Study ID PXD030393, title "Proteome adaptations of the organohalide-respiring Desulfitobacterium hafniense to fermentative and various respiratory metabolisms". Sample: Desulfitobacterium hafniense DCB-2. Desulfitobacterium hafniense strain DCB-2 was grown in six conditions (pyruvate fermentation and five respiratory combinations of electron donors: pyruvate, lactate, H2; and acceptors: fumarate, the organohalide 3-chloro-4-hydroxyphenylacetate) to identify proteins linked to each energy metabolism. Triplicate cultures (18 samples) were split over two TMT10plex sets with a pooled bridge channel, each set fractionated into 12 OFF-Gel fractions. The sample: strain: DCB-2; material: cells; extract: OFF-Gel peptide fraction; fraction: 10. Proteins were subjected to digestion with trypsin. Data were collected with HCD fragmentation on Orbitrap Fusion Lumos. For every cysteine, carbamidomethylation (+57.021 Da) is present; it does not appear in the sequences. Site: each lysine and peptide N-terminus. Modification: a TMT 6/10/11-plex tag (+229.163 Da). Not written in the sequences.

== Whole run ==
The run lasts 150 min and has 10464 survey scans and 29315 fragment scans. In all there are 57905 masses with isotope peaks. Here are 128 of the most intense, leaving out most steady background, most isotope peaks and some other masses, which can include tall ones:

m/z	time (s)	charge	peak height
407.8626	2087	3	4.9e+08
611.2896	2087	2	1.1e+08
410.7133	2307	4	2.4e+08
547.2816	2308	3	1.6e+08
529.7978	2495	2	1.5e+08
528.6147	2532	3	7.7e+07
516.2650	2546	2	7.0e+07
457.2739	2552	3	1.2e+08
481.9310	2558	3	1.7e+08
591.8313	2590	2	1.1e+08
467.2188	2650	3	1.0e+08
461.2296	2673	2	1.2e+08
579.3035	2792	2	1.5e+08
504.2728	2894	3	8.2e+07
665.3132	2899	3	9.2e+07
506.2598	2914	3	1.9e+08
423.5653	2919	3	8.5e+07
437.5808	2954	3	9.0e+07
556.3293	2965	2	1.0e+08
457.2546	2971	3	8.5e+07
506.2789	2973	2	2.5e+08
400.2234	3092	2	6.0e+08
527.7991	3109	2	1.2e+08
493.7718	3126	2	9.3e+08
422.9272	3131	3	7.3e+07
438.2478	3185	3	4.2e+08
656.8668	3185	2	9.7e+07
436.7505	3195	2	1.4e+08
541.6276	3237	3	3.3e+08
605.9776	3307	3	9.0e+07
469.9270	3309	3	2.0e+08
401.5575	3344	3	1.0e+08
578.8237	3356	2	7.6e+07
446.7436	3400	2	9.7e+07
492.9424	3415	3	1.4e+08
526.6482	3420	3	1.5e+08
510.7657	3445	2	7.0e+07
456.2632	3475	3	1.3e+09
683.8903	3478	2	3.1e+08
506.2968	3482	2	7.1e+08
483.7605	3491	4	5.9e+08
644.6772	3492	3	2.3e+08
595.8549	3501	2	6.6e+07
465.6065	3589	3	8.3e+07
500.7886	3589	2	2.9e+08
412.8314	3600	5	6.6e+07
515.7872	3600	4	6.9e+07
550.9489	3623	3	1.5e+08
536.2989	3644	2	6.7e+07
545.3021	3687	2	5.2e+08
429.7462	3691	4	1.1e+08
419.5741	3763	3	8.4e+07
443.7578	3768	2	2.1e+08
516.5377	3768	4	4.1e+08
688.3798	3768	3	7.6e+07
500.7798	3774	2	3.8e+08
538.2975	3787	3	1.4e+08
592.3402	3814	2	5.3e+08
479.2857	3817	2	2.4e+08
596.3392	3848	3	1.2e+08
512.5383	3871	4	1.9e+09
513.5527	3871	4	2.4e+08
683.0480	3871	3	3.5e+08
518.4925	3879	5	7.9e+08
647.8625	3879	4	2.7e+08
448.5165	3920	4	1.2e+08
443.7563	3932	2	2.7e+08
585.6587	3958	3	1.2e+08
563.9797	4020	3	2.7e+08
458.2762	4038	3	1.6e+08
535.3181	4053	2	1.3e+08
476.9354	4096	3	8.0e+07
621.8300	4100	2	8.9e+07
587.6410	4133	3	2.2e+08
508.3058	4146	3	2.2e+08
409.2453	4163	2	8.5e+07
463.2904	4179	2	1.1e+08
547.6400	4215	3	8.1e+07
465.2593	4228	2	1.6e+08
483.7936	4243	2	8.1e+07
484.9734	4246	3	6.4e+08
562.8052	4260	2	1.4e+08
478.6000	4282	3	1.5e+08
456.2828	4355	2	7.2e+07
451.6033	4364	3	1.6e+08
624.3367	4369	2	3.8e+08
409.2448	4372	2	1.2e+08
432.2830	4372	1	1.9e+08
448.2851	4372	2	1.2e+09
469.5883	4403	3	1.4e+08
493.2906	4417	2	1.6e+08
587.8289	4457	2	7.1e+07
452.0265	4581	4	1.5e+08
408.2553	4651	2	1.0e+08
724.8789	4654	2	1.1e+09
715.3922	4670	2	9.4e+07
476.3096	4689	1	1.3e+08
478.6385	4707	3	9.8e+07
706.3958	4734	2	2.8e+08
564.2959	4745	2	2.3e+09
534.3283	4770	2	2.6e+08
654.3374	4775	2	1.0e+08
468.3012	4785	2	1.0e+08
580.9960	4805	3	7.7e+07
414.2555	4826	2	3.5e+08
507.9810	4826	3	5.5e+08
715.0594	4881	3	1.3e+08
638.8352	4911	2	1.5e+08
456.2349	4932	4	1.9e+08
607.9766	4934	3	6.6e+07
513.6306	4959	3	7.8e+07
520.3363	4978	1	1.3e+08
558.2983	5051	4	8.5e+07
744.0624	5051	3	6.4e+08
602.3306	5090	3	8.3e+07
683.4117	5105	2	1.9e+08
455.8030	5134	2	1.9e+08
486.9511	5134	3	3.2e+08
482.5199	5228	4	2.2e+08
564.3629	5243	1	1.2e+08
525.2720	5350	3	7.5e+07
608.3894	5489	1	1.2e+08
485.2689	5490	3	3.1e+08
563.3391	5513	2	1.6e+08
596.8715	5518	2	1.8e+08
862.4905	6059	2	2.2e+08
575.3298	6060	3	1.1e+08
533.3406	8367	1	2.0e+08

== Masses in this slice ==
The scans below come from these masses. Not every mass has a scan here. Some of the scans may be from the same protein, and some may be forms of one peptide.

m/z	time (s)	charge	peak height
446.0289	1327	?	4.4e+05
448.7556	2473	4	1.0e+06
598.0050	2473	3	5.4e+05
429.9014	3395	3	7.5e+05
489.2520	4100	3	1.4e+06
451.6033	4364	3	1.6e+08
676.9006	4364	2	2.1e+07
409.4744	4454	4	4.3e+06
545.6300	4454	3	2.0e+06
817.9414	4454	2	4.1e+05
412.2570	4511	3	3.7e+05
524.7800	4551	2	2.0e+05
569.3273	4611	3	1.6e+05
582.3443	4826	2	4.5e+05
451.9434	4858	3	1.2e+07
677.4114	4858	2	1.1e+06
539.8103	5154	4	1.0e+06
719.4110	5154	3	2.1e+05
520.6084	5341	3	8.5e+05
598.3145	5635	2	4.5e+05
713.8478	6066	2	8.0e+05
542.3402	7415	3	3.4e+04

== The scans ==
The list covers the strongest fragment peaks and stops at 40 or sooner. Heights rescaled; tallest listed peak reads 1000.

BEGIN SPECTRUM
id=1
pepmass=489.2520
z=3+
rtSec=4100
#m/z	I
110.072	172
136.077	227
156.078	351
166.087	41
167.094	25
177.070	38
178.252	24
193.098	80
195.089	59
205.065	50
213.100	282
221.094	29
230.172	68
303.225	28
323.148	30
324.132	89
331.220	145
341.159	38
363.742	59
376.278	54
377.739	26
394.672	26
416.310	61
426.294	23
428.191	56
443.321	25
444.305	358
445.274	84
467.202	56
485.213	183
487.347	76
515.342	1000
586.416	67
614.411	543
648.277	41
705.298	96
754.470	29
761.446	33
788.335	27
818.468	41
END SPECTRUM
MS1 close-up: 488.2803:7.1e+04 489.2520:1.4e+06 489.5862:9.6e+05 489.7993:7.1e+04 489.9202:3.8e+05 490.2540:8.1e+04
Peak identities: 156.078 y1+ +H, 213.100 y2+ +G, 341.159 y3+ +Q, 428.191 y4+ +S, 485.213 y5+ +G, 648.277 y6+ +Y, 705.298 y7+ +G, 331.220 b1+ +T, 444.305 b2+ +I, 515.342 b3+ +A, 614.411 b4+ +V, 761.446 b5+ +M(+15.99), 818.468 b6+ +G, 195.089 y2-H2O+, 323.148 y3-H2O+, 324.132 y3-NH3+, 467.202 y5-H2O+, 788.335 y8-CH4SO+, 426.294 b2-H2O+, 754.470 b6-CH4SO+, 303.225 a1+, 416.310 a2+, 487.347 a3+, 586.416 a4+, 177.070 internal-M(+15.99)G-CO, 193.098 internal-GY-CO, 205.065 internal-M(+15.99)G, 221.094 internal-GY, 110.072 imm. H, 136.077 imm. Y, 230.172 whole tag
Rank 1: TIAVM(+15.99)GYGSQGH
Confidence: high

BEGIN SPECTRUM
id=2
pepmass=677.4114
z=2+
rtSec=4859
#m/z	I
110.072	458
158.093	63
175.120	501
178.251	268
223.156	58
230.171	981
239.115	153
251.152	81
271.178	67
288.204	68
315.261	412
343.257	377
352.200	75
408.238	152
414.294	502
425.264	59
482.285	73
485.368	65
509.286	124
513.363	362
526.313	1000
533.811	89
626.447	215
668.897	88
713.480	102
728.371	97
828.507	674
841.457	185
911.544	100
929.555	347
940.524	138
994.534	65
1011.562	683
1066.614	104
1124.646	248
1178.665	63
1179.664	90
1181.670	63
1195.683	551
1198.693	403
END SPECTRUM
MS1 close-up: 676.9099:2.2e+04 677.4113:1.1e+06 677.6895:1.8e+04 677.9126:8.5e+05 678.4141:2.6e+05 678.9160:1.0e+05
Peak identities: 175.120 y1+ +R, 288.204 y2+ +L, 425.264 y3+ +H, 526.313 y4+ +T, 728.371 y6+ +SD, 841.457 y7+ +L, 940.524 y8+ +V, 1011.562 y9+ +A, 343.257 b1+ +I, 414.294 b2+ +A, 513.363 b3+ +V, 626.447 b4+ +L, 713.480 b5+ +S, 828.507 b6+ +D, 929.555 b7+ +T, 1066.614 b8+ +H, 533.811 b8++, 158.093 y1-NH3+, 271.178 y2-NH3+, 408.238 y3-NH3+, 509.286 y4-NH3+, 994.534 y9-NH3+, 911.544 b7-H2O+, 315.261 a1+, 485.368 a3+, 668.897 precursor-NH3++, 223.156 internal-HL-CO, 239.115 internal-TH, 251.152 internal-HL, 352.200 internal-THL, 110.072 imm. H, 230.171 whole tag
Rank 1: IAVLSDTHLR
Confidence: high

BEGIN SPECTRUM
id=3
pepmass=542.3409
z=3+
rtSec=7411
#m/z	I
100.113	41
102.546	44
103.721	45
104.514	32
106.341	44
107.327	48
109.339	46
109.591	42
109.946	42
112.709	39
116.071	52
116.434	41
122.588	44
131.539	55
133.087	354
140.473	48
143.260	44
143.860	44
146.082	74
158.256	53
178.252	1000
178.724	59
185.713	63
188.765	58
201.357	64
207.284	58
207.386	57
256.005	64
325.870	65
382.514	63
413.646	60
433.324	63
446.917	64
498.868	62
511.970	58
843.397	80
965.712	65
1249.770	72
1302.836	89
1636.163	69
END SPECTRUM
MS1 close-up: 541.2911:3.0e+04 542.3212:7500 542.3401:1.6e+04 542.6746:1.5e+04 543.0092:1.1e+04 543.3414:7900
Peak identities: nothing assigned
Rank 1: none found

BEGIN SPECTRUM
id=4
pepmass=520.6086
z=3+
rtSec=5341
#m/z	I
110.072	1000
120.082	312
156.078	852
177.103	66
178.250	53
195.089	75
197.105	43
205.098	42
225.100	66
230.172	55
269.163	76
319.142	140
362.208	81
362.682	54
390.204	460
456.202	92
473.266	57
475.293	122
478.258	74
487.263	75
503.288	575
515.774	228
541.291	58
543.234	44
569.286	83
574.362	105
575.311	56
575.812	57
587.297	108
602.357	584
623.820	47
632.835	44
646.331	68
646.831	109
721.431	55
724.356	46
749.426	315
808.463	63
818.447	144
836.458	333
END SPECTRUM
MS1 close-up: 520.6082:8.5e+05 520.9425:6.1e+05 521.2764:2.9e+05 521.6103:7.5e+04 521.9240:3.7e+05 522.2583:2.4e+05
Peak identities: 156.078 y1+ +H, 269.163 y2+ +I, 587.297 y5+ +GFN, 724.356 y6+ +H, 362.682 y6++, 390.204 b1+ +C, 503.288 b2+ +L, 602.357 b3+ +V, 749.426 b4+ +F, 836.458 b5+ +S, 487.263 b6++ +H, 515.774 b7++ +G, 646.331 b9++ +FN, 818.447 b5-H2O+, 478.258 b6-H2O++, 362.208 a1+, 475.293 a2+, 574.362 a3+, 721.431 a4+, 808.463 a5+, 177.103 internal-GF-CO, 195.089 internal-HG, 197.105 internal-SH-CO, 205.098 internal-GF, 225.100 internal-SH, 319.142 internal-GFN, 456.202 internal-HGFN, 110.072 imm. H, 120.082 imm. F, 230.172 whole tag
Rank 1: CLVFSHGFNIH
Confidence: high

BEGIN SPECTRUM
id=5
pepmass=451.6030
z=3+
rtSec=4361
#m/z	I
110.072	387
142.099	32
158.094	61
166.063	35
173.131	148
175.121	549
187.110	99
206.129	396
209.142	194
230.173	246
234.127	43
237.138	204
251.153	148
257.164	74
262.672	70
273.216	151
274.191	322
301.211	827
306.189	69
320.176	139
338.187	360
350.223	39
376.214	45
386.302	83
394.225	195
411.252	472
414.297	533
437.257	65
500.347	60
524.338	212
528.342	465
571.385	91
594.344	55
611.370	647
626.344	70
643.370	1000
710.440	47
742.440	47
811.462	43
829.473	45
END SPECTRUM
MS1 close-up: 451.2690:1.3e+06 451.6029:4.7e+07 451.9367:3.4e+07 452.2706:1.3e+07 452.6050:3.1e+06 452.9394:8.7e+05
Peak identities: 175.121 y1+ +R, 274.191 y2+ +V, 411.252 y3+ +H, 206.129 y3++, 524.338 y4+ +L, 262.672 y4++, 611.370 y5+ +S, 306.189 y5++, 710.440 y6+ +V, 301.211 b1+ +A, 414.297 b2+ +L, 528.342 b3+ +N, 643.370 b4+ +D, 742.440 b5+ +V, 829.473 b6+ +S, 158.094 y1-NH3+, 257.164 y2-NH3+, 394.225 y3-NH3+, 594.344 y5-NH3+, 626.344 b4-NH3+, 811.462 b6-H2O+, 273.216 a1+, 386.302 a2+, 500.347 a3+, 187.110 internal-VS, 209.142 internal-HV-CO, 237.138 internal-HV, 251.153 internal-LH, 320.176 internal-SLH-H2O, 338.187 internal-SLH, 350.223 internal-LHV, 437.257 internal-VSLH, 110.072 imm. H, 230.173 whole tag
Rank 1: ALNDVSLHVR
Confidence: high

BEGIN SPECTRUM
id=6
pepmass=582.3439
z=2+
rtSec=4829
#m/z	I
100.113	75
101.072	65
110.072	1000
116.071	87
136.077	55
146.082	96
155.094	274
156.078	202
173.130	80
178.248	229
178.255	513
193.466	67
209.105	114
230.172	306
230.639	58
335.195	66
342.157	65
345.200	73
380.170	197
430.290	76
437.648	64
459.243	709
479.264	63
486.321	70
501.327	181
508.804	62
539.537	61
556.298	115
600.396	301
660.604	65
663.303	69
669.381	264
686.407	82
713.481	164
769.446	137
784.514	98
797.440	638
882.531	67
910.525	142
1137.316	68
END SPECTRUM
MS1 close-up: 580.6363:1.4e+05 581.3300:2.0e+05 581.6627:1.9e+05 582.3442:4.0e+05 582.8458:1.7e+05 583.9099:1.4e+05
Peak identities: nothing assigned
Rank 1: unassigned

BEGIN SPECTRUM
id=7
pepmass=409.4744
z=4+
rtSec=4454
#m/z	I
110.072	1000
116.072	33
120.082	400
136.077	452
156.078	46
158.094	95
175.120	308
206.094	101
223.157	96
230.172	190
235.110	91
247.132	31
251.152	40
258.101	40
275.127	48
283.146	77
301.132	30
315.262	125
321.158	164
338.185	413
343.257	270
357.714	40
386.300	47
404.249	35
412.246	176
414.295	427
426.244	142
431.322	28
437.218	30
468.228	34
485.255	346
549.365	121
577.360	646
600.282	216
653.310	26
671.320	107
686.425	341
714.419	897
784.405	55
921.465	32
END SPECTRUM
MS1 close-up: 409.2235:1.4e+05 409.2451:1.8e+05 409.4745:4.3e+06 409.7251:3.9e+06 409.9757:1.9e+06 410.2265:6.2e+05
Peak identities: 175.120 y1+ +R, 338.185 y2+ +Y, 485.255 y3+ +F, 600.282 y4+ +D, 671.320 y5+ +A, 784.405 y6+ +I, 921.465 y7+ +H, 343.257 b1+ +I, 414.295 b2+ +A, 577.360 b3+ +Y, 714.419 b4+ +H, 357.714 b4++, 426.244 b5++ +H, 158.094 y1-NH3+, 321.158 y2-NH3+, 468.228 y3-NH3+, 653.310 y5-H2O+, 315.262 a1+, 386.300 a2+, 549.365 a3+, 686.425 a4+, 223.157 internal-HI-CO, 235.110 internal-AY, 247.132 internal-HH-CO, 251.152 internal-HI, 275.127 internal-HH, 301.132 internal-YH, 437.218 internal-HIAD, 110.072 imm. H, 120.082 imm. F, 136.077 imm. Y, 230.172 whole tag
Rank 1: IAYHHIADFYR
Confidence: high

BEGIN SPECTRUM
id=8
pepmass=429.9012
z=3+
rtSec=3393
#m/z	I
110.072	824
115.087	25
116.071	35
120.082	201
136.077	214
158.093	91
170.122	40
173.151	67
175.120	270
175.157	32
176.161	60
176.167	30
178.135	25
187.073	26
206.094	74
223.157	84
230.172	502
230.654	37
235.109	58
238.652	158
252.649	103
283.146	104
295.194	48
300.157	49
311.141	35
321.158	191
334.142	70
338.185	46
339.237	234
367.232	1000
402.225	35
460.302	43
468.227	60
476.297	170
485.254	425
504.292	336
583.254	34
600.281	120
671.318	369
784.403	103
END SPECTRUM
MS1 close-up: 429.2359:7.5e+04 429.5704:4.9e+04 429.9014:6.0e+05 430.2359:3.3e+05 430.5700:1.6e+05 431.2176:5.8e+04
Against scan 7, the neutral mass is about 347.19 Da lighter. Recurring here: that scan's y1+, y2+, y3+, y4+, y5+ and y6+. Moved by the same mass, divided by the ion's charge: scan 7's b4+ to 367.232 (b1+ here), b5++ to 252.649 (b2++ here).
Peak identities: 175.120 y1+ +R, 338.185 y2+ +Y, 485.254 y3+ +F, 600.281 y4+ +D, 671.318 y5+ +A, 784.403 y6+ +I, 367.232 b1+ +H, 504.292 b2+ +H, 252.649 b2++, 402.225 b5++ +IAD, 158.093 y1-NH3+, 321.158 y2-NH3+, 468.227 y3-NH3+, 583.254 y4-NH3+, 339.237 a1+, 476.297 a2+, 187.073 internal-AD, 283.146 internal-FY-CO, 300.157 internal-IAD, 311.141 internal-FY, 334.142 internal-ADF, 110.072 imm. H, 120.082 imm. F, 136.077 imm. Y, 230.172 whole tag
Rank 1: HHIADFYR
Confidence: high

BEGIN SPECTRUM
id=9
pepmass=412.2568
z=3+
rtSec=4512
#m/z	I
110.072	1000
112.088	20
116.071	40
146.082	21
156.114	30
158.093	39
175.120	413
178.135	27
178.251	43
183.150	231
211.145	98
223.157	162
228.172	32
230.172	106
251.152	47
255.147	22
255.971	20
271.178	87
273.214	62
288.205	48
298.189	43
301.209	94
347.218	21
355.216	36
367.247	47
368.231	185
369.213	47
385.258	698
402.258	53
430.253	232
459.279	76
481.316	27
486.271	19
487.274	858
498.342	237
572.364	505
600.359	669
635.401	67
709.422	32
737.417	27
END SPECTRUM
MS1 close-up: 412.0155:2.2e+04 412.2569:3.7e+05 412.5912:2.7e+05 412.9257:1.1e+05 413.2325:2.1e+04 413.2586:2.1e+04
Peak identities: 175.120 y1+ +R, 288.205 y2+ +I, 385.258 y3+ +P, 498.342 y4+ +I, 635.401 y5+ +H, 301.209 b1+ +A, 430.253 b2+ +Q(+0.98), 487.274 b3+ +G, 600.359 b4+ +I, 737.417 b5+ +H, 369.213 b5++, 158.093 y1-NH3+, 271.178 y2-NH3+, 367.247 y3-H2O+, 368.231 y3-NH3+, 481.316 y4-NH3+, 273.214 a1+, 402.258 a2+, 459.279 a3+, 572.364 a4+, 709.422 a5+, 183.150 internal-IP-CO, 211.145 internal-IP, 223.157 internal-IH-CO, 251.152 internal-IH, 110.072 imm. H, 112.088 imm. R-NH3, 230.172 whole tag
Rank 1: AQ(+0.98)GIHIPIR
Confidence: high

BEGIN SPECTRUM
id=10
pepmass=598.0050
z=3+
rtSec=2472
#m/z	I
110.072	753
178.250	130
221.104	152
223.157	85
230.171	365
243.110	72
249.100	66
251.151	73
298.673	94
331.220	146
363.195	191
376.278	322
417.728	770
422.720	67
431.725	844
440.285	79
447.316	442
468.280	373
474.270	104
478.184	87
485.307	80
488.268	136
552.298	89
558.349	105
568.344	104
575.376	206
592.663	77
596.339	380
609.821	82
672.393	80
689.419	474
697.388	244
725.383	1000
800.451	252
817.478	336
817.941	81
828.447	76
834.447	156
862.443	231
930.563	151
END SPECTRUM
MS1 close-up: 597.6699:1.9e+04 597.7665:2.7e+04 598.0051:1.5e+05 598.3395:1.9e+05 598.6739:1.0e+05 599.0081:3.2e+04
Peak identities: 376.278 y1+ +K, 447.316 y2+ +A, 575.376 y3+ +Q, 689.419 y4+ +N, 817.478 y5+ +Q, 930.563 y6+ +L, 331.220 b1+ +T, 468.280 b2+ +H, 596.339 b3+ +Q, 298.673 b3++, 725.383 b4+ +E, 363.195 b4++, 862.443 b5+ +H, 431.725 b5++, 488.268 b6++ +L, 552.298 b7++ +Q, 558.349 y3-NH3+, 672.393 y4-NH3+, 800.451 y5-NH3+, 422.720 b5-H2O++, 440.285 a2+, 568.344 a3+, 697.388 a4+, 834.447 a5+, 223.157 internal-HL-CO, 243.110 internal-QN, 251.151 internal-HL, 110.072 imm. H, 230.171 whole tag
Rank 1: THQEHLQNQAK
Confidence: high

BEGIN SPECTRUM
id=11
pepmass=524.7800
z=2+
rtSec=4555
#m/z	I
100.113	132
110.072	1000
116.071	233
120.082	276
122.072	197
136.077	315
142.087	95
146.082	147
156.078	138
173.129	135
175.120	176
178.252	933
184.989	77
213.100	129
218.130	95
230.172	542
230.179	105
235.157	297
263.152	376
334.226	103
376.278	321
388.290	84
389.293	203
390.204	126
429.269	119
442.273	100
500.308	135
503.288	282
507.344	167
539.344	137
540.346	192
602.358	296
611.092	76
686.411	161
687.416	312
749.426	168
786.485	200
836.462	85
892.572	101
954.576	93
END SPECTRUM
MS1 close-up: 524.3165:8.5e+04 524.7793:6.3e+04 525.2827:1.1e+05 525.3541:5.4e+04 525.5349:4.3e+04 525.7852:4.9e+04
Compared with scan 4, this peptide measures about 511.26 Da lighter. Shared peaks include that scan's b1+, b2+, b3+, b4+ and b5+. Shifted by that mass: scan 4's y6+ to 213.100 (y2+ here).
Peak identities: 213.100 y2+ +HG, 390.204 b1+ +C, 503.288 b2+ +L, 602.358 b3+ +V, 749.426 b4+ +F, 836.462 b5+ +S, 110.072 imm. H, 120.082 imm. F, 230.172 whole tag
Rank 1: CLVFSHG
Confidence: fairly high

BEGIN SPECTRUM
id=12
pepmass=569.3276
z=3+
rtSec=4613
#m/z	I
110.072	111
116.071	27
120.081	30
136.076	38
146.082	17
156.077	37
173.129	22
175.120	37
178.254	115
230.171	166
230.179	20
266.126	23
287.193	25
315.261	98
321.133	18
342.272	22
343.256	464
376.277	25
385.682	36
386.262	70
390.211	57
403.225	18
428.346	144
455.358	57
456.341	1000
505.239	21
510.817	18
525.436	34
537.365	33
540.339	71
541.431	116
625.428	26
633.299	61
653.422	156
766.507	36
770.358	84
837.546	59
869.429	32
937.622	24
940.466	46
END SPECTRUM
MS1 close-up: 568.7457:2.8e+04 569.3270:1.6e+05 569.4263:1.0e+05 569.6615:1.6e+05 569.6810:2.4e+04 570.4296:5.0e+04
Peak identities: 175.120 y1+ +R, 390.211 y4+ +ASG, 505.239 y5+ +D, 633.299 y6+ +Q, 770.358 y7+ +H, 385.682 y7++, 869.429 y8+ +V, 940.466 y9+ +A, 287.193 b1+ +G, 386.262 b2+ +V, 540.339 b4+ +PG, 653.422 b5+ +L, 766.507 b6+ +I, 837.546 b7+ +A, 625.428 a5+, 110.072 imm. H, 230.171 whole tag
Rank 1: GVPGLIAVHQDASGR
Confidence: high

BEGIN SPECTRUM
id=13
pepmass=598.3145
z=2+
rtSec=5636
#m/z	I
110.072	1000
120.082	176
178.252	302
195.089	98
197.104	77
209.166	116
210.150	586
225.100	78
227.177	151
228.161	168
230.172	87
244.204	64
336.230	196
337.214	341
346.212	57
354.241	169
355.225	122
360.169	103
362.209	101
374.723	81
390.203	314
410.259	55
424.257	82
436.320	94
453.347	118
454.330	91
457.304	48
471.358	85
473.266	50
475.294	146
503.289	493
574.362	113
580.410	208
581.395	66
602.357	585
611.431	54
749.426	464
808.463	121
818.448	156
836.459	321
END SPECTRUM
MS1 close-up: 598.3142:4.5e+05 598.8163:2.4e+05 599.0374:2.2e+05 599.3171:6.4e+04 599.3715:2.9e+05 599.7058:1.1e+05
Against scan 11, the neutral mass is about 147.07 Da heavier. The peaks in common include that scan's b1+, b2+, b3+, b4+ and b5+. Moved by the same mass: that scan's y2+ to 360.169 (y3+ here).
Peak identities: 360.169 y3+ +HGF, 390.203 b1+ +C, 503.289 b2+ +L, 602.357 b3+ +V, 749.426 b4+ +F, 836.459 b5+ +S, 818.448 b5-H2O+, 362.209 a1+, 475.294 a2+, 574.362 a3+, 808.463 a5+, 195.089 internal-HG, 197.104 internal-SH-CO, 225.100 internal-SH, 110.072 imm. H, 120.082 imm. F, 230.172 whole tag
Rank 1: CLVFSHGF
Confidence: fairly high

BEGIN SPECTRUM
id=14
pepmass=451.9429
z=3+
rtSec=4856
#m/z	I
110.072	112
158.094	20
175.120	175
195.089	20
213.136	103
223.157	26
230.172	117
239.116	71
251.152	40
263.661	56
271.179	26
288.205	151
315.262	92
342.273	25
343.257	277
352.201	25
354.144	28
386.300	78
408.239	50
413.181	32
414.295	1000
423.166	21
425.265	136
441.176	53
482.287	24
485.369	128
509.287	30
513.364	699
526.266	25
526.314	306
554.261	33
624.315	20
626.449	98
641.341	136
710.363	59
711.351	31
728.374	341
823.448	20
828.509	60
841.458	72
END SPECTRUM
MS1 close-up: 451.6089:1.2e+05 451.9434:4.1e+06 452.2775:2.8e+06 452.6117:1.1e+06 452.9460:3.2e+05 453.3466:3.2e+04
The same neutral mass as scan 2, in a different charge state and at about the same time. Recurring here: scan 2's b4+, b6+, y1+, y2+, y3+, y4+, y6+ and y7+.
Peak identities: 175.120 y1+ +R, 288.205 y2+ +L, 425.265 y3+ +H, 213.136 y3++, 526.314 y4+ +T, 263.661 y4++, 641.341 y5+ +D, 728.374 y6+ +S, 841.458 y7+ +L, 343.257 b1+ +I, 414.295 b2+ +A, 513.364 b3+ +V, 626.449 b4+ +L, 828.509 b6+ +SD, 158.094 y1-NH3+, 271.179 y2-NH3+, 408.239 y3-NH3+, 509.287 y4-NH3+, 624.315 y5-NH3+, 710.363 y6-H2O+, 711.351 y6-NH3+, 823.448 y7-H2O+, 315.262 a1+, 386.300 a2+, 485.369 a3+, 223.157 internal-HL-CO, 239.116 internal-TH, 251.152 internal-HL, 352.201 internal-THL, 354.144 internal-DTH, 441.176 internal-SDTH, 110.072 imm. H, 230.172 whole tag
Rank 1: IAVLSDTHLR
Confidence: high

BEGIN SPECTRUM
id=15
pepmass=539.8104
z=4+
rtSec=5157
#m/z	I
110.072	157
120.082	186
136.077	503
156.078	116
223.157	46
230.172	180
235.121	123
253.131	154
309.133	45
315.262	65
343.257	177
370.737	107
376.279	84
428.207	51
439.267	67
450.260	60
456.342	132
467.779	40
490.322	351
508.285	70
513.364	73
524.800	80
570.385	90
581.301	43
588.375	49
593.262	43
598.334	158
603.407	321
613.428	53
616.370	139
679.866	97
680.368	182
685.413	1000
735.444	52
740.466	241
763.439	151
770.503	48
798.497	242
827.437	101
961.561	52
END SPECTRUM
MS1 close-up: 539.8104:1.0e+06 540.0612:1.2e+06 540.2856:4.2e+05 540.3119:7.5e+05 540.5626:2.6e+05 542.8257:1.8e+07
Peak identities: 376.279 y1+ +K, 490.322 y2+ +N, 603.407 y3+ +I, 740.466 y4+ +H, 370.737 y4++, 439.267 y5++ +H, 467.779 y6++ +G, 524.800 y7++ +N, 598.334 y8++ +F, 679.866 y9++ +Y, 343.257 b1+ +L, 456.342 b2+ +I, 513.364 b3+ +G, 570.385 b4+ +G, 685.413 b5+ +D, 798.497 b6+ +L, 961.561 b7+ +Y, 315.262 a1+, 770.503 a6+, 309.133 internal-NGH, 110.072 imm. H, 120.082 imm. F, 136.077 imm. Y, 230.172 whole tag
Rank 1: LIGGDLYFNGHHINK
Confidence: high

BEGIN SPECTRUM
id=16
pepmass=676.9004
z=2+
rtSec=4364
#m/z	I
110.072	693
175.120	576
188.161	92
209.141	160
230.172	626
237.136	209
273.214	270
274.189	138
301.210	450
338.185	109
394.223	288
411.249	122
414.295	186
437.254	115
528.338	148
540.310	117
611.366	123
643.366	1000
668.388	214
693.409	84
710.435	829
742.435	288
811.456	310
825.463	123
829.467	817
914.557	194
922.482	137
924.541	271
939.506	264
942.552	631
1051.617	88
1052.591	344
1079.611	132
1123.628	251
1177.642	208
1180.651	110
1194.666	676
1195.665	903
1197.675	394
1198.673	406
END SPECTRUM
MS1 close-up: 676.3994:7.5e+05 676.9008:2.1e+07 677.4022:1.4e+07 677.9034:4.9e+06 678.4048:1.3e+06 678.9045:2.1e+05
The same neutral mass as scan 5, at another charge and at about the same time. Shared peaks include that scan's b4+, b5+, b6+, y1+, y2+, y3+, y5+ and y6+.
Peak identities: 175.120 y1+ +R, 274.189 y2+ +V, 411.249 y3+ +H, 611.366 y5+ +SL, 710.435 y6+ +V, 825.463 y7+ +D, 939.506 y8+ +N, 1052.591 y9+ +L, 301.210 b1+ +A, 414.295 b2+ +L, 528.338 b3+ +N, 643.366 b4+ +D, 742.435 b5+ +V, 829.467 b6+ +S, 942.552 b7+ +L, 1079.611 b8+ +H, 540.310 b8++, 394.223 y3-NH3+, 693.409 y6-NH3+, 922.482 y8-NH3+, 811.456 b6-H2O+, 924.541 b7-H2O+, 273.214 a1+, 914.557 a7+, 1051.617 a8+, 668.388 precursor-NH3++, 209.141 internal-HV-CO, 237.136 internal-HV, 338.185 internal-SLH, 437.254 internal-VSLH, 110.072 imm. H, 230.172 whole tag
Rank 1: ALNDVSLHVR
Confidence: high

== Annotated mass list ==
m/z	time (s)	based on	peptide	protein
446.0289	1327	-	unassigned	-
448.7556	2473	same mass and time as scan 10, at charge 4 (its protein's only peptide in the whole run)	THQEHLQNQAK	mltG (rests on one peptide)
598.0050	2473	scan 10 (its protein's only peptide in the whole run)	THQEHLQNQAK	mltG (rests on one peptide)
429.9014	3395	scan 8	HHIADFYR	RNA polymerase, sigma-24 subunit, ECF subfamily (B8FXE3)
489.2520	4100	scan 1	TIAVM(+15.99)GYGSQGH	ilvC
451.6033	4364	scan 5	ALNDVSLHVR	Oligopeptide/dipeptide ABC transporter, ATPase subunit (B8FZY0)
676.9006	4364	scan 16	ALNDVSLHVR	Oligopeptide/dipeptide ABC transporter, ATPase subunit (B8FZY0)
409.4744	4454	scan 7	IAYHHIADFYR	RNA polymerase, sigma-24 subunit, ECF subfamily (B8FXE3)
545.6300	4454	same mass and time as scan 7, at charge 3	IAYHHIADFYR	RNA polymerase, sigma-24 subunit, ECF subfamily (B8FXE3)
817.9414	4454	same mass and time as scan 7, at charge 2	IAYHHIADFYR	RNA polymerase, sigma-24 subunit, ECF subfamily (B8FXE3)
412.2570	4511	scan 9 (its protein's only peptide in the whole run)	AQ(+0.98)GIHIPIR	Alanine racemase (B8G280) (rests on one peptide)
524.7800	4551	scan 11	CLVFSHG	ilvC
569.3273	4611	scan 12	GVPGLIAVHQDASGR	ilvC
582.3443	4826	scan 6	unassigned	-
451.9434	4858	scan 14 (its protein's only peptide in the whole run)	IAVLSDTHLR	Phosphoesterase (B8FZZ8) (rests on one peptide)
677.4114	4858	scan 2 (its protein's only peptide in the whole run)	IAVLSDTHLR	Phosphoesterase (B8FZZ8) (rests on one peptide)
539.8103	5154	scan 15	LIGGDLYFNGHHINK	Oligopeptide/dipeptide ABC transporter, ATPase subunit (B8FZY0)
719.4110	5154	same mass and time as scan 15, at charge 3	LIGGDLYFNGHHINK	Oligopeptide/dipeptide ABC transporter, ATPase subunit (B8FZY0)
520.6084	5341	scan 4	CLVFSHGFNIH	ilvC
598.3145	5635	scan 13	CLVFSHGF	ilvC
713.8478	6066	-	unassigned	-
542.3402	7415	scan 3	unassigned	-

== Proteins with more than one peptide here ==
- Scans 1, 4, 11, 12 and 13: 5 peptides of Ketol-acid reductoisomerase (NADP(+)) (ilvC, B8FU98). These scans cover residues 19-30, 103-113 and 146-160 of its 333 residues.
- Scans 5, 15 and 16: 2 peptides of Oligopeptide/dipeptide ABC transporter, ATPase subunit (Dhaf_3018, B8FZY0). These scans cover residues 24-33 and 65-79 of its 335 residues.
- Scans 7 and 8: 2 peptides of RNA polymerase, sigma-24 subunit, ECF subfamily (Dhaf_2838, B8FXE3). These scans cover residues 61-71 of its 169 residues.